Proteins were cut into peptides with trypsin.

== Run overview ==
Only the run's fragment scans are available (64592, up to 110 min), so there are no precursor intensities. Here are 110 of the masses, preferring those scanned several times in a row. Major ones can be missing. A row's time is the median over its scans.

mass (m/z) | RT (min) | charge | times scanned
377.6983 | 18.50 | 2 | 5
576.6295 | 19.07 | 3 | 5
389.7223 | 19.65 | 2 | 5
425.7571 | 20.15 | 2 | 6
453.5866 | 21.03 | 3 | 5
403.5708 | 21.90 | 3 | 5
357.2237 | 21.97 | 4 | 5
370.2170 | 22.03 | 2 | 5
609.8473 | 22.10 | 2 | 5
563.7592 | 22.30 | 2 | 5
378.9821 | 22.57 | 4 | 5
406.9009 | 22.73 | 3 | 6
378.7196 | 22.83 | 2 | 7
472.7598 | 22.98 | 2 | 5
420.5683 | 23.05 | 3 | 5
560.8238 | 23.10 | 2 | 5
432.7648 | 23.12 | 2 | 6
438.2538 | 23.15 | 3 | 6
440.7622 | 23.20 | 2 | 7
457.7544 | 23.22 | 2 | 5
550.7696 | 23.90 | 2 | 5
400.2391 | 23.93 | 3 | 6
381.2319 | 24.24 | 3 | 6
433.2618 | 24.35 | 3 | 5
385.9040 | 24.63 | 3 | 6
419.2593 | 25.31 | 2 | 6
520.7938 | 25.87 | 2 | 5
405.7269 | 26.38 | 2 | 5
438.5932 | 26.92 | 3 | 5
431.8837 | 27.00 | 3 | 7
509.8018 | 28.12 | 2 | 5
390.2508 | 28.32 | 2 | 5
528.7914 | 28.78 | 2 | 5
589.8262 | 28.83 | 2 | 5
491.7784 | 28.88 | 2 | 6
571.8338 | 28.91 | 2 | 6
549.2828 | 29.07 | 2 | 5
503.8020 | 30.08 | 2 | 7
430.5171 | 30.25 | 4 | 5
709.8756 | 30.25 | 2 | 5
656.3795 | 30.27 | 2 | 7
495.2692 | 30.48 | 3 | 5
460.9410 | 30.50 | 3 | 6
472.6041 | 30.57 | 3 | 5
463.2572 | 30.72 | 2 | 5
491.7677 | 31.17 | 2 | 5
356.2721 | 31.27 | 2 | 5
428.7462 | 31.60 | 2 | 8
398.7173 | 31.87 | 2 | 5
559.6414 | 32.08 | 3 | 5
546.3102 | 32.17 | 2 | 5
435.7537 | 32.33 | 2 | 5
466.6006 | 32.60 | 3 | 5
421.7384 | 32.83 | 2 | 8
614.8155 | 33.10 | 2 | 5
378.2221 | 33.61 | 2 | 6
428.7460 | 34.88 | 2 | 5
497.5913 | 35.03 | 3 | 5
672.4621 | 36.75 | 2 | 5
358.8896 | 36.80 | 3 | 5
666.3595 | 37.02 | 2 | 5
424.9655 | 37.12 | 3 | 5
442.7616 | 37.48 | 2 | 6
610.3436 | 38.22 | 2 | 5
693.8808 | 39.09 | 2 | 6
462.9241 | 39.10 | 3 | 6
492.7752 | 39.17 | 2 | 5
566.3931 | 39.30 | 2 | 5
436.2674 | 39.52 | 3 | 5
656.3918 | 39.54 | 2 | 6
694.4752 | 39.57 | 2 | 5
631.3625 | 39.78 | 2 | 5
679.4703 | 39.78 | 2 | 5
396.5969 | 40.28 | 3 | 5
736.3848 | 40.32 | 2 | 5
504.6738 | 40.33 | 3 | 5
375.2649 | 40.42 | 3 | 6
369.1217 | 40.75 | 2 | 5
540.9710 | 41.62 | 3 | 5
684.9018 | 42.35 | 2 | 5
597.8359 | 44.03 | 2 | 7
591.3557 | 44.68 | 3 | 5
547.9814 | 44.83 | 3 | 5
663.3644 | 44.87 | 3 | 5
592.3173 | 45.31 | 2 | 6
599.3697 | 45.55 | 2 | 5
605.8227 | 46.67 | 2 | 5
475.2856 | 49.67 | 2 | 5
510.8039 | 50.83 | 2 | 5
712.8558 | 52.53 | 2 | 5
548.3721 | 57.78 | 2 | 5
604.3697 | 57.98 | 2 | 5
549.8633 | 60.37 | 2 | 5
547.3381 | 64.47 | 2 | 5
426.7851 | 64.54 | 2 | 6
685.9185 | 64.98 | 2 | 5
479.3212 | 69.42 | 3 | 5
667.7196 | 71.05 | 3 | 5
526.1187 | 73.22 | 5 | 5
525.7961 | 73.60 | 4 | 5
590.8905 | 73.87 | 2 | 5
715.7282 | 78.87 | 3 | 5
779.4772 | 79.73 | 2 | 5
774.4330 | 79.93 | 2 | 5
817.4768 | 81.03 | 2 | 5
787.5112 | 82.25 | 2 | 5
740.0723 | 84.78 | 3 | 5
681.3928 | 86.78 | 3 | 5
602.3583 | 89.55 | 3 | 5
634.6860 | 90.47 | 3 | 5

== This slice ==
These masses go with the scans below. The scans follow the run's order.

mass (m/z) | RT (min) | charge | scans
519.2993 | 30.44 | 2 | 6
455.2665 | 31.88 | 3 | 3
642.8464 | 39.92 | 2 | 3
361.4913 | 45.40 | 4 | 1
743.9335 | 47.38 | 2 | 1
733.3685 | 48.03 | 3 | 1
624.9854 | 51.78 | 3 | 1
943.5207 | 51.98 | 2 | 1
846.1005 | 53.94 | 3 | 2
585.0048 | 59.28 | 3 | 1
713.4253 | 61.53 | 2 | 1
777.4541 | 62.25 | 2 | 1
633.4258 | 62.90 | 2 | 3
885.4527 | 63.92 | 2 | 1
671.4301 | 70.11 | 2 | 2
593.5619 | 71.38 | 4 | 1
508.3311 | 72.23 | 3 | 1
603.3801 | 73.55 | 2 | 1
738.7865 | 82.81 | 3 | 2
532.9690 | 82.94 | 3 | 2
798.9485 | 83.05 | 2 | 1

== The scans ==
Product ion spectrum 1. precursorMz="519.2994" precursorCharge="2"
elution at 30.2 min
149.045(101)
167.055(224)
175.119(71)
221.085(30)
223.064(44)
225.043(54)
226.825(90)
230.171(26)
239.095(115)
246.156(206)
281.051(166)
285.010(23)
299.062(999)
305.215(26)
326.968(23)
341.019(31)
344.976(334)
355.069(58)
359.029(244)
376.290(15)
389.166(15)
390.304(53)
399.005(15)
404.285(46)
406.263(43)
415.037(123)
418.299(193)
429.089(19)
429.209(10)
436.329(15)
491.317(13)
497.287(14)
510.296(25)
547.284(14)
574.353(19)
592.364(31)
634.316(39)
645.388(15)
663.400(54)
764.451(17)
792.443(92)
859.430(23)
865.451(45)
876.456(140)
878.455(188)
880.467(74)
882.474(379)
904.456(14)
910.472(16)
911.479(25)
Explained peaks: 175.119: y1 +R, 246.156: y2 +A, 547.284: y5 +TAE, 634.316: y6 +S, 404.285: b1 +(+304.21)-V, 491.317: b2 +S, 592.364: b3 +T, 663.400: b4 +A, 792.443: b5 +E, 429.209: y4-17, 574.353: b3-18, 645.388: b4-18, 376.290: a1, 764.451: a5, 510.296: parent-18(2+), 305.215: whole tag
ID: (+304.21)-VSTAEAR
P(correct): 90%
Alternatives: none found

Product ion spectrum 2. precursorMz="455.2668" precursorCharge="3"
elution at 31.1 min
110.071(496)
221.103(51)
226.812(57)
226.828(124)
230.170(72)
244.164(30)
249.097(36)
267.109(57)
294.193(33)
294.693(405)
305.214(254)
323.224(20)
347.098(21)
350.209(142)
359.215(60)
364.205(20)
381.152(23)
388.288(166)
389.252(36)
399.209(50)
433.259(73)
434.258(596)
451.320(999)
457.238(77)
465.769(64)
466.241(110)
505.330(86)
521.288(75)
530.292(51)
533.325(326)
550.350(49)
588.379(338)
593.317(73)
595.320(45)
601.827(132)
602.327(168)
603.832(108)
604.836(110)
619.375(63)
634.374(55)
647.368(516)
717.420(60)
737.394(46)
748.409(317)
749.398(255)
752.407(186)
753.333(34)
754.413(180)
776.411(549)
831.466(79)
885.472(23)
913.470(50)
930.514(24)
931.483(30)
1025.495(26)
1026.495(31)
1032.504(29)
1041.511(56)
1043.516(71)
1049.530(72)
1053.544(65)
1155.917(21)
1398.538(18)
Explained peaks: none
ID: unidentified

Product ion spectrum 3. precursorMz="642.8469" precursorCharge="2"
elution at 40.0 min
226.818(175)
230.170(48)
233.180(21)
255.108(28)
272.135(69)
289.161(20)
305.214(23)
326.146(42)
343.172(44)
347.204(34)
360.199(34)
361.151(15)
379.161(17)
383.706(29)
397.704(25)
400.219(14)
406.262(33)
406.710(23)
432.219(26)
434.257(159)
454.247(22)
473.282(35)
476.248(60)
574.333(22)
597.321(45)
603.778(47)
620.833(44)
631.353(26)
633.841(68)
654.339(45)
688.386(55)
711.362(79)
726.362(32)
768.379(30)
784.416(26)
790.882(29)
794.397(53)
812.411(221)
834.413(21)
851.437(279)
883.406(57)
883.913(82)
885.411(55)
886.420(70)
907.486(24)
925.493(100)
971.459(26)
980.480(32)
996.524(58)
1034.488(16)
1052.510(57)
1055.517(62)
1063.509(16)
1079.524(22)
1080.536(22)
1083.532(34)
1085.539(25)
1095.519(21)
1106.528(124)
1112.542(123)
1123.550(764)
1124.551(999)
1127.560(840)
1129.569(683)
Explained peaks: 289.161: y2 +NR, 360.199: y3 +A, 473.282: y4 +L, 574.333: y5 +T, 631.353: y6 +G, 851.437: y8 +YG, 434.257: b1 +(+304.21)-E, 597.321: b2 +Y, 654.339: b3 +G, 711.362: b4 +G, 812.411: b5 +T, 925.493: b6 +L, 996.524: b7 +A, 272.135: y2-17, 343.172: y3-17, 834.413: y8-17, 794.397: b5-18, 907.486: b6-18, 406.262: a1, 784.416: a5, 633.841: parent-18(2+), 379.161: int YGGT, 400.219: int TLAN, 305.214: whole tag
ID: (+304.21)-EYGGTLANR
P(correct): 99%
Alternatives: none found

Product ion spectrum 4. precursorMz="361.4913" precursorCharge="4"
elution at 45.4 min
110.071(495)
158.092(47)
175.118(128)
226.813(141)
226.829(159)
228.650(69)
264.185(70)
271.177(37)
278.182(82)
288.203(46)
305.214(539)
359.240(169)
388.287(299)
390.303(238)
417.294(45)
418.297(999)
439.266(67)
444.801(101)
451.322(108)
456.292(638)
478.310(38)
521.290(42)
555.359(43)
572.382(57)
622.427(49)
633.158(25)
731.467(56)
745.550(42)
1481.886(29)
Explained peaks: 175.118: y1 +R, 288.203: y2 +L, 359.240: y3 +A, 456.292: y4 +P, 228.650: y4(2+), 444.801: y5(2+) +K(+304.21), 418.297: b1 +(+304.21)-L, 555.359: b2 +H, 278.182: b2(2+), 158.092: y1-17, 271.177: y2-17, 439.266: y4-17, 390.303: a1, 110.071: immonium H, 305.214: whole tag
ID: (+304.21)-LHK(+304.21)PALR
P(correct): 99%
Alternatives: none found

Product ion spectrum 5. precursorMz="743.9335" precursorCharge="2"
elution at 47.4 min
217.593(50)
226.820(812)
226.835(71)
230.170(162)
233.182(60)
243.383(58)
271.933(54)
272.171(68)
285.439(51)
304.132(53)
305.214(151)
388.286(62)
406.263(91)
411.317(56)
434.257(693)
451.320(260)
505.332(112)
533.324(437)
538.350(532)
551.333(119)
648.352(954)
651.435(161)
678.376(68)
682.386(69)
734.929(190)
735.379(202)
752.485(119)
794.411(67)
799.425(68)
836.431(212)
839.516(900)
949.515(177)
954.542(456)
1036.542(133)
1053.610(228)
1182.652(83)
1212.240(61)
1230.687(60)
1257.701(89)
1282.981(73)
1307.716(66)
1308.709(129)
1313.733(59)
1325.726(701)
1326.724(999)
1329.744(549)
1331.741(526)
Explained peaks: 451.320: y1 +K(+304.21), 538.350: y2 +S, 651.435: y3 +I, 752.485: y4 +T, 839.516: y5 +S, 954.542: y6 +N(+0.98), 1053.610: y7 +V, 434.257: b1 +(+304.21)-E, 533.324: b2 +V, 648.352: b3 +N(+0.98), 735.379: b4 +S, 836.431: b5 +T, 949.515: b6 +I, 1036.542: b7 +S, 406.263: a1, 505.332: a2, 734.929: parent-18(2+), 305.214: whole tag
ID: (+304.21)-EVN(+0.98)STISK(+304.21)
P(correct): 99%
Alternatives: none found

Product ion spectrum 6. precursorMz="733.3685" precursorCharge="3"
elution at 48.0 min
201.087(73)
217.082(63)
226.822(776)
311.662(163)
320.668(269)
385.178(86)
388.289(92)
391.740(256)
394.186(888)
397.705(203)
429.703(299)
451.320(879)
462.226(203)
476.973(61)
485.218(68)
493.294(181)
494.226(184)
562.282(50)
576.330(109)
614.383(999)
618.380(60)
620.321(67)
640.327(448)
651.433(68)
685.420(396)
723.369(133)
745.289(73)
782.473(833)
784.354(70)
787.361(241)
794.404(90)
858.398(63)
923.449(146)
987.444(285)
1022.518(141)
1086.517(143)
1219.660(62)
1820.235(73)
Explained peaks: 451.320: y1 +K(+304.21), 614.383: y2 +Y, 685.420: y3 +A, 782.473: y4 +P, 391.740: y4(2+), 493.294: b2 +(+304.21)-ST, 640.327: b3 +M(+15.99), 787.361: b4 +M(+15.99), 858.398: b5 +A, 987.444: b6 +E, 1086.517: b7 +V, 576.330: b3-64, 723.369: b4-64, 794.404: b5-64, 923.449: b6-64, 1022.518: b7-64, 201.087: int AE, 217.082: int TD
ID: (+304.21)-STM(+15.99)M(+15.99)AEVTDNPAYK(+304.21)
P(correct): 99%
Alternatives: none found

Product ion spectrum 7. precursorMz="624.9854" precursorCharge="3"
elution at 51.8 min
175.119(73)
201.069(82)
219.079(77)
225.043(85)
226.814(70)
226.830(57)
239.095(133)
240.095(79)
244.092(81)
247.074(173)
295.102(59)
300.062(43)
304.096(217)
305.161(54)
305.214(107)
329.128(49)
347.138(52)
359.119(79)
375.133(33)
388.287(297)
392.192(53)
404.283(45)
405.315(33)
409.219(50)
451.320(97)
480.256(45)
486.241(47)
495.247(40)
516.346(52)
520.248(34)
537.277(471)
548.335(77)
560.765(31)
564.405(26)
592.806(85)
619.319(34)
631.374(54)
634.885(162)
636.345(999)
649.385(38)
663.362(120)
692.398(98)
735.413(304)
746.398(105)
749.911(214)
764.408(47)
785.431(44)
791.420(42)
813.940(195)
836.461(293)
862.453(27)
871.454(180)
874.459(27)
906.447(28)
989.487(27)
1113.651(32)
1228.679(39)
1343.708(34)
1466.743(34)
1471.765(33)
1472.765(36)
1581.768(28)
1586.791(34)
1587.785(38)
Explained peaks: 175.119: y1 +R, 409.219: y3 +SF, 480.256: y4 +A, 537.277: y5 +G, 636.345: y6 +V, 735.413: y7 +V, 836.461: y8 +T, 634.885: y9(2+) +K(+304.21), 692.398: y10(2+) +D, 749.911: y11(2+) +D, 785.431: y12(2+) +A, 813.940: y13(2+) +G, 871.454: y14(2+) +D, 247.074: b2 +MD, 304.096: b3 +G, 375.133: b4 +A, 305.161: y2-17, 392.192: y3-17, 520.248: y5-17, 862.453: y14-18(2+), 560.765: b8-18(2+), 219.079: a2, 347.138: a4, 244.092: int DGA, 359.119: int DGAD, 548.335: int DK(+304.21), 631.374: int DK(+304.21)T-18, 649.385: int DK(+304.21)T, 663.362: int DDK(+304.21), 764.408: int DDK(+304.21)T, 305.214: whole tag
ID: MDGADDK(+304.21)TVVGASFR
P(correct): 99%
Alternatives: none found

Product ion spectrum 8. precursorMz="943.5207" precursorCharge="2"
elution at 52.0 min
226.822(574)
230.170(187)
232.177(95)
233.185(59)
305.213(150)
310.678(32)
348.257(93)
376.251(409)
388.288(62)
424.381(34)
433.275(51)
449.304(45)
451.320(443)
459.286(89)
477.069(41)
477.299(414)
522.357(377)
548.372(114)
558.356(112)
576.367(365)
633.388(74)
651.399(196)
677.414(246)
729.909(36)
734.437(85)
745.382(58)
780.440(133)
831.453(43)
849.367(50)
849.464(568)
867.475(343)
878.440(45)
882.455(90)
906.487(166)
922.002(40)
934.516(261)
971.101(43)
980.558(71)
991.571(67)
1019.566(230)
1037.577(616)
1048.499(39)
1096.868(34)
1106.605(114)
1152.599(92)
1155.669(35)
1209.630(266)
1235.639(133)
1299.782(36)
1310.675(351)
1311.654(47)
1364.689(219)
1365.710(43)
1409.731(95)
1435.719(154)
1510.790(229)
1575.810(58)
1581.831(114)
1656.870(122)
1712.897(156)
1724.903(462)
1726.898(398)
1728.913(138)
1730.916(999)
Explained peaks: 451.320: y1 +K(+304.21), 522.357: y2 +A, 651.399: y3 +E, 780.440: y4 +Q(+0.98), 867.475: y5 +S, 980.558: y6 +L, 1037.577: y7 +G, 1152.599: y8 +D, 1209.630: y9 +G, 1310.675: y10 +T, 1409.731: y11 +V, 1510.790: y12 +T, 376.251: b1 +(+304.21)-A, 477.299: b2 +T, 576.367: b3 +V, 677.414: b4 +T, 734.437: b5 +G, 849.464: b6 +D, 906.487: b7 +G, 1019.566: b8 +L, 1106.605: b9 +S, 1235.639: b10 +Q(+0.98), 1364.689: b11 +E, 1435.719: b12 +A, 633.388: y3-18, 459.286: b2-18, 558.356: b3-18, 831.453: b6-18, 348.257: a1, 449.304: a2, 548.372: a3, 991.571: a8, 934.516: parent-18(2+), 305.213: whole tag
ID: (+304.21)-ATVTGDGLSQ(+0.98)EAK(+304.21)
P(correct): 99%
Alternatives: none found

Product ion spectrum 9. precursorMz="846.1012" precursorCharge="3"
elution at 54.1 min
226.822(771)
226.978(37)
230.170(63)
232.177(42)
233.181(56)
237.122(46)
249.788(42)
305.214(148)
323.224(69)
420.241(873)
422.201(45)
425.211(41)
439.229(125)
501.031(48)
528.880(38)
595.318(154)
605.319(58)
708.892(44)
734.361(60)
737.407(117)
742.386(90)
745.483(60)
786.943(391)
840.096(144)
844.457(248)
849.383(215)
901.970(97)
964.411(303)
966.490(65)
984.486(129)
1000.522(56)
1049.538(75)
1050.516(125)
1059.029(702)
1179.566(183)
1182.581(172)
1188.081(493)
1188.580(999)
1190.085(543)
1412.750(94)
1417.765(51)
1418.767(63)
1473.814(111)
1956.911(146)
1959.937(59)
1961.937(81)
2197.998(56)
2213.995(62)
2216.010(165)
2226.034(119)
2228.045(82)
Explained peaks: 439.229: y3 +TYR, 595.318: y5 +GV, 742.386: y6 +F, 984.486: y8 +NQ, 708.892: y9(2+) +K(+304.21), 1473.814: y10 +G, 737.407: y10(2+), 786.943: y11(2+) +V, 844.457: y12(2+) +D, 901.970: y13(2+) +D, 966.490: y14(2+) +E, 1059.029: y16(2+) +GQ, 420.241: b1 +(+304.21)-N(+0.98), 605.319: b3 +GQ, 734.361: b4 +E, 849.383: b5 +D, 964.411: b6 +D, 1049.538: b14(2+), 422.201: y3-17, 1050.516: y16-17(2+), 840.096: parent-18(3+), 305.214: whole tag
ID: (+304.21)-N(+0.98)GQEDDVGK(+304.21)NQFGVTYR
P(correct): 99%
Alternatives: none found

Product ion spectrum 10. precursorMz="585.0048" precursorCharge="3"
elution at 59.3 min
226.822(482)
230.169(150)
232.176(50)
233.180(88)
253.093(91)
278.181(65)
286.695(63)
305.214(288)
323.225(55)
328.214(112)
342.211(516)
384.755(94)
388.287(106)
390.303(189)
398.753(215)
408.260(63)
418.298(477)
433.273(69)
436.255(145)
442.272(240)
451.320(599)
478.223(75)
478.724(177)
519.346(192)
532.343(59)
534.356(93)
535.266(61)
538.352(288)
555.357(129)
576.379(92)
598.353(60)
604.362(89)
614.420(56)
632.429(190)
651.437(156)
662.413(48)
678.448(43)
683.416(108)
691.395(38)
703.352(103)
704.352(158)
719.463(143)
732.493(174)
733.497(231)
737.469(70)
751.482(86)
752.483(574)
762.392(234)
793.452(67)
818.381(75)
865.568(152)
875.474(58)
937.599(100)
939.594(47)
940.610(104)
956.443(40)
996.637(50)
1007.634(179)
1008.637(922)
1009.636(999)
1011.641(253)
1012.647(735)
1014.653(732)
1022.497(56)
Explained peaks: 451.320: y1 +K(+304.21), 598.353: y2 +M(+15.99), 442.272: b1 +(+304.21)-H, 555.357: b2 +L, 278.181: b2(2+), 683.416: b3 +Q, 342.211: b3(2+), 398.753: b4(2+) +L, 534.356: y2-64, 305.214: whole tag
ID: (+304.21)-HLQLVMQ(+0.98)M(+15.99)K(+304.21)
P(correct): 90%
Alternatives: none found

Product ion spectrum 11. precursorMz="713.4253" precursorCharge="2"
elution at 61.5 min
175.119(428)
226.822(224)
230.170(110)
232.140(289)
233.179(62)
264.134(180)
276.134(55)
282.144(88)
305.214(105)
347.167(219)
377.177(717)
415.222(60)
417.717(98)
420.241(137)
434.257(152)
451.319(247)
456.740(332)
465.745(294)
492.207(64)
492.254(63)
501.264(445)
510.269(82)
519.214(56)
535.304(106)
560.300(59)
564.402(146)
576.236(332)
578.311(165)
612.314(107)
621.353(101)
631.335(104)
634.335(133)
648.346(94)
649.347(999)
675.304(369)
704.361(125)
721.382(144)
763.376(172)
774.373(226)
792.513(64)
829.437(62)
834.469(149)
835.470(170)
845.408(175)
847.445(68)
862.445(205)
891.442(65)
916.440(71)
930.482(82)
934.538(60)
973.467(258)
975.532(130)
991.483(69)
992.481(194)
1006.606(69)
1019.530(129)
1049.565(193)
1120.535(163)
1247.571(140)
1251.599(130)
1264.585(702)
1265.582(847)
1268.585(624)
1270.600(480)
Explained peaks: 451.319: y1 +K(+304.21), 564.402: y2 +L, 792.513: y4 +EV, 1006.606: y6 +VD, 420.241: b1 +(+304.21)-D, 634.335: b3 +VD, 763.376: b4 +E, 862.445: b5 +V, 975.532: b6 +L, 305.214: whole tag
ID: (+304.21)-DVDEVLK(+304.21)
P(correct): 90%
Alternatives: none found
Probable second peptide in the scan: (+304.21)-ETWLVDSDR (2+), giving 175.119: y1, 377.177: y3, 492.207: y4, 535.304: b2, 704.361: y6, 721.382: b3, 834.469: b4, 991.483: y8

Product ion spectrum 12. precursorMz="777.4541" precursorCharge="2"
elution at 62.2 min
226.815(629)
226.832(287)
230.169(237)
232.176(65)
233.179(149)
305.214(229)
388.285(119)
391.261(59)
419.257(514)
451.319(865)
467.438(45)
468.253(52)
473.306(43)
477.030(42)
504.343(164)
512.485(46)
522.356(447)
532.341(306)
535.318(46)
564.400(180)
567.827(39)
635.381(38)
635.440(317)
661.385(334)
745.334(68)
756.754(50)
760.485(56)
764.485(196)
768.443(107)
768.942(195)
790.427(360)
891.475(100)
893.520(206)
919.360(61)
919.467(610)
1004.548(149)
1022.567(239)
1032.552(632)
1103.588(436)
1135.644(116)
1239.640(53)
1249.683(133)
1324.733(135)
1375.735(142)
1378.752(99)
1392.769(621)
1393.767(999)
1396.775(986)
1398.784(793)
Explained peaks: 451.319: y1 +K(+304.21), 522.356: y2 +A, 635.440: y3 +L, 764.485: y4 +E, 893.520: y5 +E, 1022.567: y6 +Q(+0.98), 1135.644: y7 +I, 419.257: b1 +(+304.21)-N, 532.341: b2 +I, 661.385: b3 +Q(+0.98), 790.427: b4 +E, 919.467: b5 +E, 1032.552: b6 +L, 1103.588: b7 +A, 1004.548: y6-18, 391.261: a1, 504.343: a2, 891.475: a5, 768.443: parent-18(2+), 768.942: parent-17(2+), 305.214: whole tag
ID: (+304.21)-NIQ(+0.98)EELAK(+304.21)
P(correct): 99%
Alternatives: none found

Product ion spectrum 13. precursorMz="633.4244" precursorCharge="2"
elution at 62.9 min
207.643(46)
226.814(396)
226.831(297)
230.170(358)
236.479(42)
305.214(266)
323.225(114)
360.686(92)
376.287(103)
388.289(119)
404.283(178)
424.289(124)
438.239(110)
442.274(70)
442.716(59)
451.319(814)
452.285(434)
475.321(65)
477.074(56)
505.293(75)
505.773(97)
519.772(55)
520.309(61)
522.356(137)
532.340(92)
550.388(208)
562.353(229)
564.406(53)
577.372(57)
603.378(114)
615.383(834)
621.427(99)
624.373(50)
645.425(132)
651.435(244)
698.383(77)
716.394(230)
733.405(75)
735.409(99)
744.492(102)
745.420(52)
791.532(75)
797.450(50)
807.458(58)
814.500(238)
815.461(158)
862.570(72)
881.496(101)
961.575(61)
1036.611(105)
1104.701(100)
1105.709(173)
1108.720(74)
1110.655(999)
Explained peaks: 451.319: y1 +K(+304.21), 522.356: y2 +A, 621.427: y3 +V, 791.532: y5 +GL, 862.570: y6 +A, 404.283: b1 +(+304.21)-V, 475.321: b2 +A, 532.340: b3 +G, 645.425: b4 +L, 744.492: b5 +V, 376.287: a1, 305.214: whole tag
ID: (+304.21)-VAGLVAK(+304.21)
P(correct): 98%
Alternatives: none found

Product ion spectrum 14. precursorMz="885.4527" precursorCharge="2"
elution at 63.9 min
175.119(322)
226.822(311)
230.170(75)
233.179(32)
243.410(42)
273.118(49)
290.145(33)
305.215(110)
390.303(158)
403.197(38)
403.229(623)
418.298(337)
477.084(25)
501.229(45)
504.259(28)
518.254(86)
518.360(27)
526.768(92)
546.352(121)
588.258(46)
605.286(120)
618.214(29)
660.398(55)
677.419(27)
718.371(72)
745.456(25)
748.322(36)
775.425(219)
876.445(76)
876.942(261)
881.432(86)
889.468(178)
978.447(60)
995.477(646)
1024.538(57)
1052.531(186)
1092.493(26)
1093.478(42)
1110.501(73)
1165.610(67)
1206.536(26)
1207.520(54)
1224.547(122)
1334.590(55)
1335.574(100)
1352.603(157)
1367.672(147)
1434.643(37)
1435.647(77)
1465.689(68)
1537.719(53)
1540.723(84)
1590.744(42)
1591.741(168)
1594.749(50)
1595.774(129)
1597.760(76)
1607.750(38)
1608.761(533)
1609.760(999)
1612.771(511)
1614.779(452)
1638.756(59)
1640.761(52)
Explained peaks: 175.119: y1 +R, 290.145: y2 +D, 403.229: y3 +L, 518.254: y4 +D, 605.286: y5 +S, 718.371: y6 +I, 881.432: y7 +Y, 995.477: y8 +N, 1110.501: y9 +D, 1224.547: y10 +N, 1352.603: y11 +Q, 418.298: b1 +(+304.21)-L, 546.352: b2 +Q, 660.398: b3 +N, 775.425: b4 +D, 889.468: b5 +N, 1052.531: b6 +Y, 1165.610: b7 +I, 1367.672: b9 +SD, 1595.774: b11 +LD, 273.118: y2-17, 501.229: y4-17, 588.258: y5-17, 978.447: y8-17, 1092.493: y9-18, 1093.478: y9-17, 1206.536: y10-18, 1207.520: y10-17, 1334.590: y11-18, 1335.574: y11-17, 390.303: a1, 518.360: a2, 1024.538: a6, 876.445: parent-18(2+), 876.942: parent-17(2+), 305.215: whole tag
ID: (+304.21)-LQNDNYISDLDR
P(correct): 99%
Alternatives: none found

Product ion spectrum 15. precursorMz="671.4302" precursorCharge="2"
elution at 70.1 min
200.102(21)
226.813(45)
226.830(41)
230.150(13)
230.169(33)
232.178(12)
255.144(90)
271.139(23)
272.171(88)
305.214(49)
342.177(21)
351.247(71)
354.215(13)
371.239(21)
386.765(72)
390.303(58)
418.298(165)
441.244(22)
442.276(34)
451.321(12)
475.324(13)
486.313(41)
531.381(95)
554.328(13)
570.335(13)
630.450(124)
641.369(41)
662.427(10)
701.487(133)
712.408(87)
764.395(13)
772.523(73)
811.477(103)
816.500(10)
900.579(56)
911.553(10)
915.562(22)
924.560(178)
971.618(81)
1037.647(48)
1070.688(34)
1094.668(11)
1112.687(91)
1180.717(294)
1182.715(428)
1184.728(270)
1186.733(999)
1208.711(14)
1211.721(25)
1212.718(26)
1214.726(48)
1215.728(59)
Explained peaks: 272.171: y2 +PR, 371.239: y3 +V, 442.276: y4 +A, 570.335: y5 +Q, 641.369: y6 +A, 712.408: y7 +A, 811.477: y8 +V, 924.560: y9 +L, 418.298: b1 +(+304.21)-L, 531.381: b2 +L, 630.450: b3 +V, 701.487: b4 +A, 772.523: b5 +A, 900.579: b6 +Q, 971.618: b7 +A, 1070.688: b8 +V, 255.144: y2-17, 354.215: y3-17, 390.303: a1, 662.427: parent-18(2+), 271.139: int AAQ, 342.177: int AAQA, 305.214: whole tag
ID: (+304.21)-LLVAAQAVPR
P(correct): 99%
Alternatives: none found

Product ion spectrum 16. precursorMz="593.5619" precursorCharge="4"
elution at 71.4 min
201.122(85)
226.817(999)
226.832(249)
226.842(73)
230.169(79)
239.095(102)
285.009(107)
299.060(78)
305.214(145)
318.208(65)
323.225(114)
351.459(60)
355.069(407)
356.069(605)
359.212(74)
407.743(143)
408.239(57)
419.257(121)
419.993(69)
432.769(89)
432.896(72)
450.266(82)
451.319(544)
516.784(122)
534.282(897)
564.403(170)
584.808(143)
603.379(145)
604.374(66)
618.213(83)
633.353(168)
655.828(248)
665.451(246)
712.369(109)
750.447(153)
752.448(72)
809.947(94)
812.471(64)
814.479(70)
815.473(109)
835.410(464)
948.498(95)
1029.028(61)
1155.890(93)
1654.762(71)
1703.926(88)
Explained peaks: 451.319: y1 +K(+304.21), 564.403: y2 +L, 665.451: y3 +T, 516.784: y6(2+) +DDH, 655.828: y8(2+) +DY, 712.369: y9(2+) +I, 419.257: b1 +(+304.21)-N, 534.282: b2 +D, 633.353: b3 +V, 835.410: b5 +SD, 948.498: b6 +L, 450.266: y5-18(2+), 305.214: whole tag
ID: (+304.21)-NDVSDLIDYDDHTLK(+304.21)
P(correct): 99%
Alternatives: none found

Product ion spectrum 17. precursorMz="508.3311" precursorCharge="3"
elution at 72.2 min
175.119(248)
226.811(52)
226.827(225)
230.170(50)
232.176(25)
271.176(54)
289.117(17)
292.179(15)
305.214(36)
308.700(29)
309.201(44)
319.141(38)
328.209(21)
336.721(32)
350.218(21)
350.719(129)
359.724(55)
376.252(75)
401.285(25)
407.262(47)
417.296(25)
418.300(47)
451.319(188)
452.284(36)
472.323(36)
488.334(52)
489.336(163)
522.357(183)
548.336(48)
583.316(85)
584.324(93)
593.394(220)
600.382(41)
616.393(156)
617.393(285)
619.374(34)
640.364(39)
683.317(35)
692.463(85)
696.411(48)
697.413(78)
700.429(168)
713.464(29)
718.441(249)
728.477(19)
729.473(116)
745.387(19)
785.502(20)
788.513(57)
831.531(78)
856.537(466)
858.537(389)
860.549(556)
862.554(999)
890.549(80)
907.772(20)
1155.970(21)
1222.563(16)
Explained peaks: 451.319: y1 +K(+304.21), 522.357: y2 +A, 593.394: y3 +A, 692.463: y4 +V, 376.252: b1 +(+304.21)-A, 489.336: b2 +L, 617.393: b3 +Q, 718.441: b4 +T, 831.531: b5 +L, 788.513: y5-17, 700.429: b4-18, 305.214: whole tag
ID: (+304.21)-ALQTLVAAK(+304.21)
P(correct): 99%
Alternatives: none found

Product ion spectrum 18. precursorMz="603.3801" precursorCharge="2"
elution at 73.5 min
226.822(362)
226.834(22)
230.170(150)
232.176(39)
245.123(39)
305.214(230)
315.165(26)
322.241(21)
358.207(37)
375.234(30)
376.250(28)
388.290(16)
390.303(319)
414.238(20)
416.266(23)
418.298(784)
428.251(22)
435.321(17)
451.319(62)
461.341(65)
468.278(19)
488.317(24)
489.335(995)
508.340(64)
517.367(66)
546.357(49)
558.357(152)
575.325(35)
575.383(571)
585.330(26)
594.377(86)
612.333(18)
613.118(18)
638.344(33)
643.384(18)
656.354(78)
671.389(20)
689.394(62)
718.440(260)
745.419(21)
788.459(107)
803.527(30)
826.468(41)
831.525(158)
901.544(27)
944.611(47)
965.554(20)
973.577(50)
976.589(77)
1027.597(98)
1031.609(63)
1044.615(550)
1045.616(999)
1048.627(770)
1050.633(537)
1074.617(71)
Explained peaks: 375.234: y3 +LSR, 488.317: y4 +L, 689.394: y6 +SN, 788.459: y7 +V, 418.298: b1 +(+304.21)-L, 517.367: b2 +V, 718.440: b4 +SN, 831.525: b5 +L, 944.611: b6 +L, 245.123: y2-17, 358.207: y3-17, 585.330: y5-17, 671.389: y6-18, 390.303: a1, 803.527: a5, 594.377: parent-18(2+), 315.165: int SNL, 428.251: int SNLL, 305.214: whole tag
ID: (+304.21)-LVSNLLSR
P(correct): 60%
Alternatives: none found

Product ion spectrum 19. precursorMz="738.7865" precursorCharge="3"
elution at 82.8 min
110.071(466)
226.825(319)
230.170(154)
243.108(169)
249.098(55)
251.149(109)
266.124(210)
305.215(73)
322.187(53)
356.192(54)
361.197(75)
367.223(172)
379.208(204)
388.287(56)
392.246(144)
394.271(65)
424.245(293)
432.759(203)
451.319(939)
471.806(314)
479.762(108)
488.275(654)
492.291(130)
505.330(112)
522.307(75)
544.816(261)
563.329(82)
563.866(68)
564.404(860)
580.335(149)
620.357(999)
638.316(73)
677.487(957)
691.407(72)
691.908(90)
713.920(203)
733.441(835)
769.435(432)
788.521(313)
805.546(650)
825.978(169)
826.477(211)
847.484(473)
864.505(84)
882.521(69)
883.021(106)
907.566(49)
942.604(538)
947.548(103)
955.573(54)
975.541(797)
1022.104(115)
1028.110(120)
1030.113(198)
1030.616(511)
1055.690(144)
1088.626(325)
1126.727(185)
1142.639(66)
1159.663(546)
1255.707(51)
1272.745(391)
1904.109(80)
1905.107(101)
Explained peaks: 451.319: y1 +K(+304.21), 564.404: y2 +I, 677.487: y3 +L, 805.546: y4 +Q, 942.604: y5 +H, 471.806: y5(2+), 1055.690: y6 +L, 1126.727: y7 +A, 563.866: y7(2+), 392.246: b1 +(+304.21)-S, 505.330: b2 +L, 620.357: b3 +D, 733.441: b4 +I, 847.484: b5 +N, 975.541: b6 +Q, 1088.626: b7 +I, 1159.663: b8 +A, 1272.745: b9 +L, 769.435: b11(2+) +HQ, 825.978: b12(2+) +L, 882.521: b13(2+) +I, 788.521: y4-17, 1142.639: b8-17, 947.548: a6, 243.108: int NQ, 251.149: int LH, 266.124: int HQ, 322.187: int ALH, 356.192: int INQ, 379.208: int LHQ, 492.291: int LHQL, 110.071: immonium H, 305.215: whole tag, 826.477: b12(2+) iso1, 883.021: b13(2+) iso1
ID: (+304.21)-SLDINQIALHQLIK(+304.21)
P(correct): 99%
Alternatives: none found

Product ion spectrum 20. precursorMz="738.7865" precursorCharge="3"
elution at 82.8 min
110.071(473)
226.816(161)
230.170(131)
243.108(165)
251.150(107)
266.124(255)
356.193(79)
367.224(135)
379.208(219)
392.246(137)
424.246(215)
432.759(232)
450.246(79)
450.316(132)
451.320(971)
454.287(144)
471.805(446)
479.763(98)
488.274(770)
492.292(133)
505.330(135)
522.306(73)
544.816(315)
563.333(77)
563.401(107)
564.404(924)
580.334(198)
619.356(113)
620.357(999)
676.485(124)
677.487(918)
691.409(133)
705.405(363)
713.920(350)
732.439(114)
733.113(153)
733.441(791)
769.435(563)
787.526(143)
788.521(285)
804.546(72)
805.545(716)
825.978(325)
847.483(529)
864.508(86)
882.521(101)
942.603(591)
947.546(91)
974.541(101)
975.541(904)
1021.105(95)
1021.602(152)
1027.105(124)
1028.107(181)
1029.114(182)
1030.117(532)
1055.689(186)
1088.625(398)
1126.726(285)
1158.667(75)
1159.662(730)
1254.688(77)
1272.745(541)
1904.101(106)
Same precursor as scan 19 and at about the same time. Shared peaks include scan 19's y1, y2, y3, y4, y5, y5(2+), y6 and y7.
Explained peaks: 451.320: y1 +K(+304.21), 564.404: y2 +I, 677.487: y3 +L, 805.545: y4 +Q, 942.603: y5 +H, 471.805: y5(2+), 1055.689: y6 +L, 1126.726: y7 +A, 392.246: b1 +(+304.21)-S, 505.330: b2 +L, 620.357: b3 +D, 733.441: b4 +I, 847.483: b5 +N, 975.541: b6 +Q, 1088.625: b7 +I, 1159.662: b8 +A, 1272.745: b9 +L, 705.405: b10(2+) +H, 769.435: b11(2+) +Q, 825.978: b12(2+) +L, 882.521: b13(2+) +I, 788.521: y4-17, 947.546: a6, 733.113: parent-17(3+), 243.108: int NQ, 251.150: int LH, 266.124: int HQ, 356.193: int INQ, 379.208: int LHQ, 450.246: int ALHQ, 492.292: int LHQL, 110.071: immonium H
ID: (+304.21)-SLDINQIALHQLIK(+304.21)
P(correct): 99%
Alternatives: none found

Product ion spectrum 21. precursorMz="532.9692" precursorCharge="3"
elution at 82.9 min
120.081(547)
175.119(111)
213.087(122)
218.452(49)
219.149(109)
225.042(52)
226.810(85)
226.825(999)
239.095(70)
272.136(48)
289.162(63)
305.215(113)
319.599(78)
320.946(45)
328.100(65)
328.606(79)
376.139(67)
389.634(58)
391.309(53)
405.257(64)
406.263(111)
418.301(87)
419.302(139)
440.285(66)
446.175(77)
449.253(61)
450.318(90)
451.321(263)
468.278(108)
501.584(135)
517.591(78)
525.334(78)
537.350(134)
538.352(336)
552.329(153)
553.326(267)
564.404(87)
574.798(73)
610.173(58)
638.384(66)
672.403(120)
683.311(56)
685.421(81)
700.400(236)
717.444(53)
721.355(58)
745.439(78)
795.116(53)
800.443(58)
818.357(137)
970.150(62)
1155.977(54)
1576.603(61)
Explained peaks: 451.321: y1 +K(+304.21), 538.352: y2 +S, 685.421: y3 +F, 800.443: y4 +D, 449.253: y5(2+) +P, 406.263: b1 +(+304.21)-T, 553.326: b2 +F, 700.400: b3 +F, 525.334: a2, 672.403: a3, 120.081: immonium F, 305.215: whole tag
ID: (+304.21)-TFFPDFSK(+304.21)
P(correct): 99%
Alternatives: none found

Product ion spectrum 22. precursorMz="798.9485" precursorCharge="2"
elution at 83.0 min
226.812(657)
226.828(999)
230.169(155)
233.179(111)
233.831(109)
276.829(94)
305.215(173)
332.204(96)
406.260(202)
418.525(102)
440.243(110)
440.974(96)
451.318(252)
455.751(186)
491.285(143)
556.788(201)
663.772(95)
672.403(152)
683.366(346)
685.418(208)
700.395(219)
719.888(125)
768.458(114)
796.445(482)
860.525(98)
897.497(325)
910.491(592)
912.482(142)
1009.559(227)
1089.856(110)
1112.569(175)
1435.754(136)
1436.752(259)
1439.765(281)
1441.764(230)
Same neutral mass as scan 21, in a different charge state and at about the same time. Recurring here: scan 21's b1, b3, y1 and y3.
Explained peaks: 451.318: y1 +K(+304.21), 685.418: y3 +FS, 897.497: y5 +PD, 406.260: b1 +(+304.21)-T, 700.395: b3 +FF, 912.482: b5 +PD, 440.243: y5-18(2+), 672.403: a3, 305.215: whole tag
ID: (+304.21)-TFFPDFSK(+304.21)
P(correct): 90%
Alternatives: none found

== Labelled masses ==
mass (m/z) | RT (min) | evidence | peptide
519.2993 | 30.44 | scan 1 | (+304.21)-VSTAEAR
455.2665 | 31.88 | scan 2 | unknown
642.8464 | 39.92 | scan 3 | (+304.21)-EYGGTLANR
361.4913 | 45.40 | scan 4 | (+304.21)-LHK(+304.21)PALR
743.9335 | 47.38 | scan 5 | (+304.21)-EVN(+0.98)STISK(+304.21)
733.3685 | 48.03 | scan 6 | (+304.21)-STM(+15.99)M(+15.99)AEVTDNPAYK(+304.21)
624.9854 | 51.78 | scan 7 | MDGADDK(+304.21)TVVGASFR
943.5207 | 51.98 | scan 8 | (+304.21)-ATVTGDGLSQ(+0.98)EAK(+304.21)
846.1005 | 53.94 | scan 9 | (+304.21)-N(+0.98)GQEDDVGK(+304.21)NQFGVTYR
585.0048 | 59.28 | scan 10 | (+304.21)-HLQLVMQ(+0.98)M(+15.99)K(+304.21)
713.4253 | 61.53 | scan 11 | (+304.21)-DVDEVLK(+304.21)
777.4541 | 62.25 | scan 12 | (+304.21)-NIQ(+0.98)EELAK(+304.21)
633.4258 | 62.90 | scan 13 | (+304.21)-VAGLVAK(+304.21)
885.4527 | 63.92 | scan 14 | (+304.21)-LQNDNYISDLDR
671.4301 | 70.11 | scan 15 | (+304.21)-LLVAAQAVPR
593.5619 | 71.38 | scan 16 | (+304.21)-NDVSDLIDYDDHTLK(+304.21)
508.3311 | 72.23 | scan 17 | (+304.21)-ALQTLVAAK(+304.21)
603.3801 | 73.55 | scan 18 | (+304.21)-LVSNLLSR (uncertain)
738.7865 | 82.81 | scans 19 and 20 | (+304.21)-SLDINQIALHQLIK(+304.21)
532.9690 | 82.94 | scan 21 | (+304.21)-TFFPDFSK(+304.21)
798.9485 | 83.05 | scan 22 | (+304.21)-TFFPDFSK(+304.21)